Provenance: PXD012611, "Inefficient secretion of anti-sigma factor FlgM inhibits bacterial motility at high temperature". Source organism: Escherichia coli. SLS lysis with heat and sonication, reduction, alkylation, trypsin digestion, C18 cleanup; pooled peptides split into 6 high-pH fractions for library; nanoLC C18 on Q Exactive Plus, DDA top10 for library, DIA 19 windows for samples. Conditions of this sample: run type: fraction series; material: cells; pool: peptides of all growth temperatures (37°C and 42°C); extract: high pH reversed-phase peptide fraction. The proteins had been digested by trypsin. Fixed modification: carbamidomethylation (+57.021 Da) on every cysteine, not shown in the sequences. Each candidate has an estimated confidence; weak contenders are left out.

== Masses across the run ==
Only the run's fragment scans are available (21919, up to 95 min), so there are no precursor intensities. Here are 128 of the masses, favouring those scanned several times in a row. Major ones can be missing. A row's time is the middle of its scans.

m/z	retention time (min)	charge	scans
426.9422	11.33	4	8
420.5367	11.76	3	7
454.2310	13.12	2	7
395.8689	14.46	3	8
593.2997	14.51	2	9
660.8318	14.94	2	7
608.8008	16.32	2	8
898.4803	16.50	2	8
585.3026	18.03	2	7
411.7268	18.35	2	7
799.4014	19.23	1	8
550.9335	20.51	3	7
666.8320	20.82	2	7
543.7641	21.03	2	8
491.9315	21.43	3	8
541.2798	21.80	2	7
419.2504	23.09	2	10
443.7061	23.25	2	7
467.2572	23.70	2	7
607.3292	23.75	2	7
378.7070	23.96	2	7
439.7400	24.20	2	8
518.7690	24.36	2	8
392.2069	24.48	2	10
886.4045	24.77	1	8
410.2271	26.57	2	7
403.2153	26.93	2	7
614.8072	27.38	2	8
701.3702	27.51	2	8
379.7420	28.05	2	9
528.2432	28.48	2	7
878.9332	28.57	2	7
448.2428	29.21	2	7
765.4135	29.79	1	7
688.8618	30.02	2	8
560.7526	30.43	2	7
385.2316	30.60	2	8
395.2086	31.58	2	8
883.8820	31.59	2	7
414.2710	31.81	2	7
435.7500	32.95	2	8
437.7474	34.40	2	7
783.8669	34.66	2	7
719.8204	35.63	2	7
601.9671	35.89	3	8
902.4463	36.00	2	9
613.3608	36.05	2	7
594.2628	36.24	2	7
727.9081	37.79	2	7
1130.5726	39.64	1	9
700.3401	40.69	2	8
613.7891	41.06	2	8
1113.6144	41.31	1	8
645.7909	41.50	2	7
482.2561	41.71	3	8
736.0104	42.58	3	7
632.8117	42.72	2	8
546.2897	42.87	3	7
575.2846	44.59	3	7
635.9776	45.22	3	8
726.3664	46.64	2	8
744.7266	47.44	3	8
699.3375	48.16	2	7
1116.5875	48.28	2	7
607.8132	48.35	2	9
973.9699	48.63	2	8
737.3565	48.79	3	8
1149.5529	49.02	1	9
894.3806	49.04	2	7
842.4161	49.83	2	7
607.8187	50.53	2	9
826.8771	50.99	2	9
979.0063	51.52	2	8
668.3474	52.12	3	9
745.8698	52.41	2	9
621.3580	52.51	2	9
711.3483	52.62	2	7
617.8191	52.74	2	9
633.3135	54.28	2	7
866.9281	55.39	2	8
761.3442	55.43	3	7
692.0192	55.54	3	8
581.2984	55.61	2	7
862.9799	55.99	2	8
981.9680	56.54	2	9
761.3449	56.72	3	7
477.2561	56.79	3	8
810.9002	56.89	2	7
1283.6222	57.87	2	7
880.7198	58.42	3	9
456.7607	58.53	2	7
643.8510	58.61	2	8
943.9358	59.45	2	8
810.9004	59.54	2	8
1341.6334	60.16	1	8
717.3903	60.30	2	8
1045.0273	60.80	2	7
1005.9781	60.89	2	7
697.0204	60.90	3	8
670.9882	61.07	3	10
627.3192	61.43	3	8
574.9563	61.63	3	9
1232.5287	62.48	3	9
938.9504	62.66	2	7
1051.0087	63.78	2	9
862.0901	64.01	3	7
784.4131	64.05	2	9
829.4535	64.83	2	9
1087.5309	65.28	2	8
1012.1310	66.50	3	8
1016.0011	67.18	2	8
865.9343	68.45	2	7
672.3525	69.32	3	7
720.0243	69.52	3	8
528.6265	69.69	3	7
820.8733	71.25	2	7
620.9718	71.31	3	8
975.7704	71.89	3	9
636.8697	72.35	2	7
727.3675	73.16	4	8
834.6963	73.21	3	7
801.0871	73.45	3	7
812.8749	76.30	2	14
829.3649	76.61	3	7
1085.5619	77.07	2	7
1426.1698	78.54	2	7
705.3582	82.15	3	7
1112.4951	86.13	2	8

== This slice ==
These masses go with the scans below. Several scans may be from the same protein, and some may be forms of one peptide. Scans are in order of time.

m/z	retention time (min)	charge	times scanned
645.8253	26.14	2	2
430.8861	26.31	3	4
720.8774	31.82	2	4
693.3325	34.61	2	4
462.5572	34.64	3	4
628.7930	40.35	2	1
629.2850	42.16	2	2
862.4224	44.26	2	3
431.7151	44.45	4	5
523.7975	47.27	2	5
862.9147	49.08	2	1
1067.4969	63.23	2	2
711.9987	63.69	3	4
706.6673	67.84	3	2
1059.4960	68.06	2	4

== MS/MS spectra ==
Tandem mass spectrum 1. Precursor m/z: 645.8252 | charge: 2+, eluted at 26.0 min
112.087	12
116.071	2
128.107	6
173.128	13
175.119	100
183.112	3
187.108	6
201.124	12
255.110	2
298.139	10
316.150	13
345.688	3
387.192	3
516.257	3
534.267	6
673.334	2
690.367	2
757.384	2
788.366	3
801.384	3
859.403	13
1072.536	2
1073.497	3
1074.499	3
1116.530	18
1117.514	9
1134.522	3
First choice: VTDVADRFPDR (prob. 0.99)
From: Glycerophosphodiester phosphodiesterase, periplasmic (glpQ, P09394)
Labelled peaks:
175.119: y1
1116.530: b10
859.403: y7-NH3
316.150: b3
173.128: a2
112.087: imm. R-NH3
201.124: b2
298.139: b3-H2O
534.267: y4
788.366: y6-NH3
1074.499: y9-NH3 13C
345.688: y5++
516.257: y4-H2O
1073.497: y9-NH3
183.112: b2-H2O
757.384: b7
690.367: y5

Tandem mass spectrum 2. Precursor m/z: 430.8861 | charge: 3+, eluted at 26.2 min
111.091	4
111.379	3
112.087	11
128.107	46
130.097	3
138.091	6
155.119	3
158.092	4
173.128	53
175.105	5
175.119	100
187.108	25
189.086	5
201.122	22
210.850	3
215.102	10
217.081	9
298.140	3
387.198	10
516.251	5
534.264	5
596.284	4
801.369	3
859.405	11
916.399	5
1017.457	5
The same neutral mass as scan 1, at another charge and at about the same time. Recurring here: that scan's b2, y1 and y4.
First choice: VTDVADRFPDR (prob. 0.99)
From: Glycerophosphodiester phosphodiesterase, periplasmic (glpQ, P09394)
Labelled peaks:
175.119: y1
173.128: a2
187.108: internal DV-CO
201.122: b2
112.087: imm. R-NH3
859.405: y7-NH3
387.198: y3
215.102: internal DV
217.081: internal TD
534.264: y4
189.086: internal TD-CO
516.251: y4-H2O
596.284: y10++
158.092: y1-NH3
298.140: b3-H2O

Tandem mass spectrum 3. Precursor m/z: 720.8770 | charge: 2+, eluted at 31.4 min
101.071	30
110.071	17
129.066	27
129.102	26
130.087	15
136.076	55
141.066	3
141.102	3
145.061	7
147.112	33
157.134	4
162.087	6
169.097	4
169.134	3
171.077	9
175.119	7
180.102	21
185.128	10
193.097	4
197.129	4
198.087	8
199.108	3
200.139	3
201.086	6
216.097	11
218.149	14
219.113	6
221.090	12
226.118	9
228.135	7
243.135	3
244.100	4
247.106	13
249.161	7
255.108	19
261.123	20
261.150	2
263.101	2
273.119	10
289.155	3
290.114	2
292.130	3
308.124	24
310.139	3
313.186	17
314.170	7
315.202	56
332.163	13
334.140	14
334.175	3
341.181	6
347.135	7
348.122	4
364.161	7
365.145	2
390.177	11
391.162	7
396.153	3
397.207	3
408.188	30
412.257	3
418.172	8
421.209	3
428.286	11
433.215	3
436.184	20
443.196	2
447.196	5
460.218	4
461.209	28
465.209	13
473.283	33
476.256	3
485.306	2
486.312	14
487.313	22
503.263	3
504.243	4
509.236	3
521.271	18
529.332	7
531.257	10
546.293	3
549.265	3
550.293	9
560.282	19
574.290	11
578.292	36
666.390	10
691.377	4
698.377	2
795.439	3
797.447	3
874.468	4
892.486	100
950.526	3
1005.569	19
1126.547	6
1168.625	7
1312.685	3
First choice: GASGYLPEHTLPAK (prob. 0.99)
From: Glycerophosphodiester phosphodiesterase, periplasmic (glpQ, P09394)
Labelled peaks:
892.486: y8
315.202: y3
136.076: imm. Y
578.292: internal PEHTL
147.112: y1
408.188: a5
101.071: a2
129.066: b2
129.102: y1-H2O
308.124: internal SGY
436.184: b5
1005.569: y9
255.108: b4-H2O
521.271: a6
110.071: imm. H
130.087: y1-NH3
218.149: y2
465.209: internal PEHT
221.090: internal GY
216.097: b3
428.286: y4
531.257: b6-H2O
273.119: b4
666.390: y6
418.172: b5-H2O
198.087: b3-H2O
1168.625: y10
364.161: internal PEH
529.332: y5
145.061: internal SG
1126.547: b11
169.097: internal PA
874.468: y8-H2O
193.097: internal GY-CO
795.439: y7
549.265: b6
334.175: internal GYL
141.102: internal PA-CO
1312.685: y12
421.209: internal SGYL
200.139: y2-H2O
290.114: internal SGY-H2O

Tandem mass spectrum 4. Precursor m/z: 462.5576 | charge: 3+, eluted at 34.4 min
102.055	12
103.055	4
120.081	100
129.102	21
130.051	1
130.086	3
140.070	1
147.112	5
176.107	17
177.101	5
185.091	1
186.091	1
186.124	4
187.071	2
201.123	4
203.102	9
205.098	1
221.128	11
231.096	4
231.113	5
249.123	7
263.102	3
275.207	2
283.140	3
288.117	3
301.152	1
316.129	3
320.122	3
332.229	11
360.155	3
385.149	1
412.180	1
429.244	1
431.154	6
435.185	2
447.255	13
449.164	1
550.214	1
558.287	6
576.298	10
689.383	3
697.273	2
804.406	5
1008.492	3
First choice: FTEGFDIEN[Deamidated]GKK (prob. 0.99)
From: Glycerophosphodiester phosphodiesterase, periplasmic (glpQ, P09394)
Labelled peaks:
120.081: imm. F
129.102: y1-H2O
447.255: y4
102.055: imm. E
221.128: a2
332.229: y3
576.298: y5
203.102: internal TE-CO
249.123: b2
558.287: y5-H2O
177.101: internal GF-CO
231.113: b2-H2O
804.406: y7
147.112: y1
231.096: internal TE
186.124: internal GK
689.383: y6
360.155: b3-H2O
1008.492: y9
130.086: y1-NH3
263.102: internal FD
288.117: internal TEG
320.122: internal GFD
187.071: internal EG
435.185: b4
697.273: b6
275.207: y2
301.152: internal N[Deamidated]GK
205.098: internal GF
449.164: internal EGFD
429.244: y4-H2O

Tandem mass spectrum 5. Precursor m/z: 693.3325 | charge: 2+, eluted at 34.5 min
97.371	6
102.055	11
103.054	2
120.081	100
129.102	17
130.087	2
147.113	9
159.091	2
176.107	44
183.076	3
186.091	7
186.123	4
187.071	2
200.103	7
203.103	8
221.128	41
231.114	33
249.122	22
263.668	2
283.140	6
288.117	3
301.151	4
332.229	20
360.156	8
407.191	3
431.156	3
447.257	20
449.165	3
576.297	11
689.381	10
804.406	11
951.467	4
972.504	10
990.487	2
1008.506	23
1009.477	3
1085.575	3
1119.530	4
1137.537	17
The same neutral mass as scan 4, in a different charge state and at about the same time. Shared peaks include scan 4's b2, y1, y3, y4, y5, y6, y7 and y9.
First choice: FTEGFDIEN[Deamidated]GKK (prob. 0.99)
From: Glycerophosphodiester phosphodiesterase, periplasmic (glpQ, P09394)
Labelled peaks:
120.081: imm. F
221.128: a2
231.114: b2-H2O
1008.506: y9
249.122: b2
447.257: y4
332.229: y3
1137.537: y10
129.102: y1-H2O
102.055: imm. E
804.406: y7
576.297: y5
689.381: y6
147.113: y1
360.156: b3-H2O
951.467: y8
301.151: internal N[Deamidated]GK
1119.530: y10-H2O
186.123: internal GK
288.117: internal TEG
449.165: internal EGFD
990.487: y9-H2O
130.087: y1-NH3
187.071: internal EG

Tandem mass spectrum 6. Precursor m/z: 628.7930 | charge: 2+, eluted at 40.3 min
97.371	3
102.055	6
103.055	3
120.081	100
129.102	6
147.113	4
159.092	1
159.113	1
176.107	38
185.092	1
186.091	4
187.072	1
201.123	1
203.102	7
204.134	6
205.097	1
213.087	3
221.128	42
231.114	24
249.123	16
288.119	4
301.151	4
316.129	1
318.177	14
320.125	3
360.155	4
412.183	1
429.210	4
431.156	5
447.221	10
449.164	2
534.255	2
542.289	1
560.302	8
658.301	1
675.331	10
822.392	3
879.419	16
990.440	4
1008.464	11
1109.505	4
Against scan 5, this peptide measures about 129.08 Da lighter. Recurring here: scan 5's b2 and y1. Shifted by that mass: scan 5's y4 to 318.177 (y3 here), y5 to 447.221 (y4 here), y6 to 560.302 (y5 here), y7 to 675.331 (y6 here), y8 to 822.392 (y7 here).
First choice: FTEGFDIENGK (prob. 0.99)
From: Glycerophosphodiester phosphodiesterase, periplasmic (glpQ, P09394)
Labelled peaks:
120.081: imm. F
221.128: a2
231.114: b2-H2O
879.419: y8
249.123: b2
318.177: y3
1008.464: y9
447.221: y4
675.331: y6
560.302: y5
204.134: y2
129.102: y1-H2O
102.055: imm. E
360.155: b3-H2O
429.210: y4-H2O
147.113: y1
1109.505: y10
301.151: y3-NH3
288.119: internal TEG
822.392: y7
320.125: internal GFD
449.164: internal EGFD
187.072: internal EG
658.301: y6-NH3
205.097: internal GF
542.289: y5-H2O

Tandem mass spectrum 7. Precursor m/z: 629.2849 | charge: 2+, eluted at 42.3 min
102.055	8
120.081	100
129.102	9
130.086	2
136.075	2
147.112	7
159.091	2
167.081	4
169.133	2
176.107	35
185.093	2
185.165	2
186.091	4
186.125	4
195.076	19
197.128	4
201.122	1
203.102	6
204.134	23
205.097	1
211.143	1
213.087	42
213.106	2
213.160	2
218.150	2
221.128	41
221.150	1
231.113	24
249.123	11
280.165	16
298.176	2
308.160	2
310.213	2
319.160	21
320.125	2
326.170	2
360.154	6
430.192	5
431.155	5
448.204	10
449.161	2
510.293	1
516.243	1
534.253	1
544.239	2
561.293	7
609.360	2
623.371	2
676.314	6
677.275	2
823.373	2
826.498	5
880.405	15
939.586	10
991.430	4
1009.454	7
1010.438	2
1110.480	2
Against scan 6, the neutral mass is about 0.98 Da heavier. The peaks in common include that scan's b2, y1 and y2. Moved by the same mass: that scan's y3 to 319.160, y4 to 448.204, y5 to 561.293, y6 to 676.314, y7 to 823.373.
First choice: FTEGFDIEN[Deamidated]GK (prob. 0.99)
From: Glycerophosphodiester phosphodiesterase, periplasmic (glpQ, P09394)
Labelled peaks:
120.081: imm. F
221.128: a2
231.113: b2-H2O
204.134: y2
319.160: y3
880.405: y8
249.123: b2
448.204: y4
129.102: y1-H2O
102.055: imm. E
561.293: y5
1009.454: y9
147.112: y1
676.314: y6
360.154: b3-H2O
430.192: y4-H2O
991.430: y9-H2O
186.125: y2-H2O
823.373: y7
130.086: y1-NH3
320.125: internal GFD
1110.480: y10
205.097: internal GF

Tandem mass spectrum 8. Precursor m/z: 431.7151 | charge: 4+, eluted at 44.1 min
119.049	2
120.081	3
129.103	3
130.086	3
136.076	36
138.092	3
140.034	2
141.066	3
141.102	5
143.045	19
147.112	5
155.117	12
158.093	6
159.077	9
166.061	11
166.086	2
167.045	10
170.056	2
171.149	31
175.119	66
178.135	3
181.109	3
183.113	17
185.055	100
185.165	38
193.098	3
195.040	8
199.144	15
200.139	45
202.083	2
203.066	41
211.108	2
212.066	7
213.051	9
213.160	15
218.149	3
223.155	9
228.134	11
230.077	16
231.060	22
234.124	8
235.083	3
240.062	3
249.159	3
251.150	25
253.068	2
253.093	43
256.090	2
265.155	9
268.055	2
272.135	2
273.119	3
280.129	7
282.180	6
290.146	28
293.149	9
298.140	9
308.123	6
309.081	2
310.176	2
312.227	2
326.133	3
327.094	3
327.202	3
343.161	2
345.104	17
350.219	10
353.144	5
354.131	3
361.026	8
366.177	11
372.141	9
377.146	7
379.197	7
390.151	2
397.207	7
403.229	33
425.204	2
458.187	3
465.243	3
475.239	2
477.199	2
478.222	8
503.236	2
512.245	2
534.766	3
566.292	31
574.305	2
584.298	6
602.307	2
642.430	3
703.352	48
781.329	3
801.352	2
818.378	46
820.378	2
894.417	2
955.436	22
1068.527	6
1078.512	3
First choice: DDNLVVLHDHYLDR (prob. 0.99)
From: Glycerophosphodiester phosphodiesterase, periplasmic (glpQ, P09394)
Labelled peaks:
175.119: y1
703.352: y5
818.378: y6
203.066: a2
136.076: imm. Y
403.229: y3
566.292: y4
290.146: y2
231.060: b2
955.436: y7
345.104: b3
366.177: internal LHD
350.219: internal VLH
213.051: b2-H2O
478.222: y7++
1068.527: y8
158.093: y1-NH3
584.298: y9++
458.187: b4
465.243: internal VLHD
273.119: y2-NH3
534.766: y8++
327.094: b3-H2O
327.202: internal NLV
390.151: internal HDH
272.135: y2-H2O
312.227: internal LVV
503.236: internal LHDH
801.352: y6-NH3
343.161: internal DNL

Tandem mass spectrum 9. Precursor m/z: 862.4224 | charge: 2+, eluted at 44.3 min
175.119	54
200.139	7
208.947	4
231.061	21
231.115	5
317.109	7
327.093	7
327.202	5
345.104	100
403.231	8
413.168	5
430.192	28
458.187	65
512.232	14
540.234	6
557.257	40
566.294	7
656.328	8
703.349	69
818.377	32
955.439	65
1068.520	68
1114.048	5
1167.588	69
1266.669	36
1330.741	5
The same neutral mass as scan 8, at another charge and at about the same time. Recurring here: that scan's b4, y1, y3, y4, y5, y6, y7 and y8.
First choice: DDNLVVLHDHYLDR (prob. 0.99)
From: Glycerophosphodiester phosphodiesterase, periplasmic (glpQ, P09394)
Labelled peaks:
345.104: b3
703.349: y5
1167.588: y9
1068.520: y8
458.187: b4
955.439: y7
175.119: y1
557.257: b5
1266.669: y10
818.377: y6
430.192: a4
231.061: b2
403.231: y3
656.328: b6
317.109: a3
327.093: b3-H2O
566.294: y4
540.234: b5-NH3
327.202: internal NLV

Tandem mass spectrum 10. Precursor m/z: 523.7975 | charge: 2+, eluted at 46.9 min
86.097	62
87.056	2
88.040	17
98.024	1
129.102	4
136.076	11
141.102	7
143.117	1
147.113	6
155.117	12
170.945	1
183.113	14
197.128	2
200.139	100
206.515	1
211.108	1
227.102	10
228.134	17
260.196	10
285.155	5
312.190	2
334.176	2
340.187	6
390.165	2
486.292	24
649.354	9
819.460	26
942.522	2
First choice: NIGIYPEIK (prob. 0.99)
From: Glycerophosphodiester phosphodiesterase, periplasmic (glpQ, P09394)
Labelled peaks:
200.139: a2
86.097: imm. L/I
819.460: y7
486.292: y4
228.134: b2
136.076: imm. Y
260.196: y2
227.102: internal PE
649.354: y5
147.113: y1
340.187: internal PEI
285.155: b3
129.102: y1-H2O
390.165: internal YPE
334.176: internal GIY
87.056: a1
211.108: b2-NH3

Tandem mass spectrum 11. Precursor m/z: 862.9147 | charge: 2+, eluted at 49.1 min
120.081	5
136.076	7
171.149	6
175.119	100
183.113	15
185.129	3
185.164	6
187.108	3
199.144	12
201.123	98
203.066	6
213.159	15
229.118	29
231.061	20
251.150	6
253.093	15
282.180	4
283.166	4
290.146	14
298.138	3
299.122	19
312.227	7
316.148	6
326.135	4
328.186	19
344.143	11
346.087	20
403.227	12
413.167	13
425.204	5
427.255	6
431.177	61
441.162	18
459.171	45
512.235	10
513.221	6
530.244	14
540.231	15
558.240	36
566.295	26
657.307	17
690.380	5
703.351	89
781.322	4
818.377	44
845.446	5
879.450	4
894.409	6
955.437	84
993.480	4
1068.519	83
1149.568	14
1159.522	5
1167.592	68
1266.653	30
Against scan 8, the neutral mass is about 0.98 Da heavier. Recurring here: that scan's y1, y2, y3, y4, y5, y6, y7 and y8. Shifted by that mass: scan 8's b3 to 346.087, b4 to 459.171.
First choice: DDN[Deamidated]LVVLHDHYLDR (prob. 0.99)
From: Glycerophosphodiester phosphodiesterase, periplasmic (glpQ, P09394)
Labelled peaks:
175.119: y1
201.123: internal N[Deamidated]L-CO
703.351: y5
955.437: y7
1068.519: y8
1167.592: y9
431.177: a4
459.171: b4
818.377: y6
558.240: b5
1266.653: y10
229.118: internal N[Deamidated]L
566.295: y4
346.087: b3
231.061: b2
328.186: internal N[Deamidated]LV
441.162: b4-H2O
657.307: b6
540.231: b5-H2O
253.093: internal HD
213.159: internal LV
290.146: y2
530.244: a5
1149.568: y9-H2O
403.227: y3
199.144: internal VV
344.143: internal DN[Deamidated]L
312.227: internal LVV
136.076: imm. Y
427.255: internal N[Deamidated]LVV
185.164: internal LV-CO
171.149: internal VV-CO
251.150: internal LH
203.066: a2
690.380: y11++
1159.522: b10

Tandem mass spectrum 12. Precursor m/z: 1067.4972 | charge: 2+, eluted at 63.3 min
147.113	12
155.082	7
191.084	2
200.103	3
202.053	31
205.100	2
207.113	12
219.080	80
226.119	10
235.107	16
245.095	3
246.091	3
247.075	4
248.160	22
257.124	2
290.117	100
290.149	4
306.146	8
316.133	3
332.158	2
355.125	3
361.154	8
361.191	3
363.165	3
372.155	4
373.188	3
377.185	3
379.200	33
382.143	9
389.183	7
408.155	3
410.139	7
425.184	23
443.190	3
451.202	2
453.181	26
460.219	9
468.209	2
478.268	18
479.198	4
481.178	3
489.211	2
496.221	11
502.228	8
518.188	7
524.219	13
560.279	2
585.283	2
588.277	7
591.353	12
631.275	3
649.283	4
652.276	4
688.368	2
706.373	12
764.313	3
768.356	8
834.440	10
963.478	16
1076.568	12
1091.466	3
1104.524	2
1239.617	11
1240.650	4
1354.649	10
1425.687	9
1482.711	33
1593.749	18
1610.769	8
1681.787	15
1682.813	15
First choice: AM[Oxidation]AYAQGADYLEQDLVMTK (prob. 0.99)
From: Glycerophosphodiester phosphodiesterase, periplasmic (glpQ, P09394)
Labelled peaks:
290.117: b3
219.080: b2
379.200: y3
1482.711: y13
453.181: b4
425.184: a4
248.160: y2
1593.749: y14-NH3
478.268: y4
963.478: y8
235.107: internal AY
524.219: b5
207.113: internal AY-CO
591.353: y5
1076.568: y9
147.113: y1
706.373: y6
496.221: a5
1239.617: y10
1354.649: y11
834.440: y7
226.119: b3-CH4SO
382.143: internal M[Oxidation]AY
460.219: b5-CH4SO
1425.687: y12
1610.769: y14
306.146: internal AYA
155.082: b2-CH4SO
389.183: b4-CH4SO
588.277: b6-CH4SO
652.276: b6
361.191: y3-H2O
363.165: internal YAQ
200.103: internal AQ
688.368: y6-H2O
257.124: internal AQG
191.084: a2

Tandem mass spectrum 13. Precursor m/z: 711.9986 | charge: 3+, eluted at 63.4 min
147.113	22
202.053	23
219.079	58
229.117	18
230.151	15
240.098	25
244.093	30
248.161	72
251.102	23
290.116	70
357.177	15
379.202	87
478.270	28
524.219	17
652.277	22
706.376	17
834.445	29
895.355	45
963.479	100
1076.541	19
The same neutral mass as scan 12, in a different charge state and at about the same time. Shared peaks include scan 12's b6, y1, y2, y3, y4, y6, y7 and y8.
First choice: AM[Oxidation]AYAQGADYLEQDLVMTK (prob. 0.99)
From: Glycerophosphodiester phosphodiesterase, periplasmic (glpQ, P09394)
Labelled peaks:
963.479: y8
379.202: y3
248.161: y2
290.116: b3
219.079: b2
895.355: b9
244.093: internal QD
834.445: y7
478.270: y4
652.277: b6
147.113: y1
229.117: internal DL
524.219: b5
706.376: y6
230.151: y2-H2O
357.177: internal QDL

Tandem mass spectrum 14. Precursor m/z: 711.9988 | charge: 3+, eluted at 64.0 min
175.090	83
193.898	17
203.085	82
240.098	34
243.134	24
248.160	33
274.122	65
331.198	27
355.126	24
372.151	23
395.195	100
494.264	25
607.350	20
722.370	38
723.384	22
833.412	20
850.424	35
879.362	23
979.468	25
First choice: AMAYAQGADYLEQDLVM[Oxidation]TK (prob. 0.99)
From: Glycerophosphodiester phosphodiesterase, periplasmic (glpQ, P09394)
Labelled peaks:
395.195: y3
175.090: a2
203.085: b2
274.122: b3
722.370: y6
850.424: y7
248.160: y2
331.198: y3-CH4SO
494.264: y4
979.468: y8
243.134: internal LE
372.151: internal QGAD
879.362: b9
607.350: y5
833.412: y7-NH3

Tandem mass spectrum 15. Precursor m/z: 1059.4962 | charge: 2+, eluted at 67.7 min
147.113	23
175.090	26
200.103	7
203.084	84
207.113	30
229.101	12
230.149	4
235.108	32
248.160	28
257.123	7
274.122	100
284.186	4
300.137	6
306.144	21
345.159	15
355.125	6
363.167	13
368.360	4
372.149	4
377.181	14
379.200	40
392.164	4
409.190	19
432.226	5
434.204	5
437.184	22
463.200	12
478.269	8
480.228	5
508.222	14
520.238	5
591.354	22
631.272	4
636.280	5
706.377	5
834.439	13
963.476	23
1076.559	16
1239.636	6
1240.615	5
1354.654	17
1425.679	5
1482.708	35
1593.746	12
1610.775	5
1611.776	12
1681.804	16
Compared with scan 13, this peptide measures about 16.00 Da lighter. Recurring here: that scan's y1, y2, y3, y4, y6, y7 and y8. Moved by the same mass: that scan's b2 to 203.084, b3 to 274.122, b5 to 508.222, b6 to 636.280.
First choice: AMAYAQGADYLEQDLVMTK (prob. 0.99)
From: Glycerophosphodiester phosphodiesterase, periplasmic (glpQ, P09394)
Labelled peaks:
274.122: b3
203.084: b2
379.200: y3
1482.708: y13
235.108: internal AY
207.113: internal AY-CO
248.160: y2
175.090: a2
147.113: y1
963.476: y8
437.184: b4
591.354: y5
306.144: internal AYA
409.190: a4
1354.654: y11
1076.559: y9
1681.804: y15
508.222: b5
834.439: y7
363.167: internal YAQ
1593.746: y14-NH3
478.269: y4
257.123: internal AQG
200.103: internal AQ
1239.636: y10
636.280: b6
706.377: y6
434.204: internal AYAQ
480.228: a5
1610.775: y14
1425.679: y12
230.149: y2-H2O
372.149: internal QGAD

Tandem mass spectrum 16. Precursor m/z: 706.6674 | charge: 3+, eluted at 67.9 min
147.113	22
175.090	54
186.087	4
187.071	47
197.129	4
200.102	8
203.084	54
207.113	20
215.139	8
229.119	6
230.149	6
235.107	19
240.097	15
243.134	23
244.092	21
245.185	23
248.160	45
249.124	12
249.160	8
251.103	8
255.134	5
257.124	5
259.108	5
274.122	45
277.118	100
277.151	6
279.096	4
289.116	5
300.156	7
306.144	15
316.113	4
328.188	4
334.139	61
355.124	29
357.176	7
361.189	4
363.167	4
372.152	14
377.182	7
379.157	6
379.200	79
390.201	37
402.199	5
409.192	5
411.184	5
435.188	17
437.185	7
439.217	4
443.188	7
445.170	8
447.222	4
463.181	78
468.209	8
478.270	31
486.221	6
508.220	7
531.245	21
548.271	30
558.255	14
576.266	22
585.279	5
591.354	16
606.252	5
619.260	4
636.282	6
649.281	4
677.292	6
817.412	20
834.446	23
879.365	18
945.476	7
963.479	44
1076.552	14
Same neutral mass as scan 15, in a different charge state and at about the same time. The peaks in common include scan 15's y1, y2, y3, y4, y5, y7, y8 and y9.
First choice: AMAYAQGADYLEQDLVMTK (prob. 0.99)
From: Glycerophosphodiester phosphodiesterase, periplasmic (glpQ, P09394)
Labelled peaks:
379.200: y3
203.084: b2
175.090: a2
248.160: y2
274.122: b3
963.479: y8
478.270: y4
834.446: y7
147.113: y1
244.092: internal GAD
817.412: y7-NH3
879.365: b9
591.354: y5
306.144: internal AYA
1076.552: y9
372.152: internal QGAD
357.176: internal QDL
437.185: b4
508.220: b5
945.476: y8-H2O
636.282: b6
230.149: y2-H2O
486.221: internal LEQD
257.124: internal AQG
409.192: a4
361.189: y3-H2O
363.167: internal YAQ
619.260: b6-NH3
328.188: internal DLV

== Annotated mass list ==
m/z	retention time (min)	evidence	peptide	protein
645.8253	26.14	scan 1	VTDVADRFPDR	glpQ
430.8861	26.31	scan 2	VTDVADRFPDR	glpQ
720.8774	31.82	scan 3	GASGYLPEHTLPAK	glpQ
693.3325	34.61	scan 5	FTEGFDIEN[Deamidated]GKK	glpQ
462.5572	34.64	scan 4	FTEGFDIEN[Deamidated]GKK	glpQ
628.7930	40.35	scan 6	FTEGFDIENGK	glpQ
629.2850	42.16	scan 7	FTEGFDIEN[Deamidated]GK	glpQ
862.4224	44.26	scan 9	DDNLVVLHDHYLDR	glpQ
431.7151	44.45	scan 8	DDNLVVLHDHYLDR	glpQ
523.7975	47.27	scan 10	NIGIYPEIK	glpQ
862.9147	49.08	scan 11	DDN[Deamidated]LVVLHDHYLDR	glpQ
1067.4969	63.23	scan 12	AM[Oxidation]AYAQGADYLEQDLVMTK	glpQ
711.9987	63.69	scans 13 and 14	AM[Oxidation]AYAQGADYLEQDLVMTK	glpQ
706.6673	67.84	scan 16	AMAYAQGADYLEQDLVMTK	glpQ
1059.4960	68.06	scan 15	AMAYAQGADYLEQDLVMTK	glpQ

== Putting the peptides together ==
- Scans 1, 2, 3, 4, 5, 6, 7, 8, 9, 10, 11, 12, 13, 14, 15 and 16: 7 peptides of Glycerophosphodiester phosphodiesterase, periplasmic (glpQ, P09394). These scans cover residues 38-95, 117-128 and 165-173 of its 358 residues.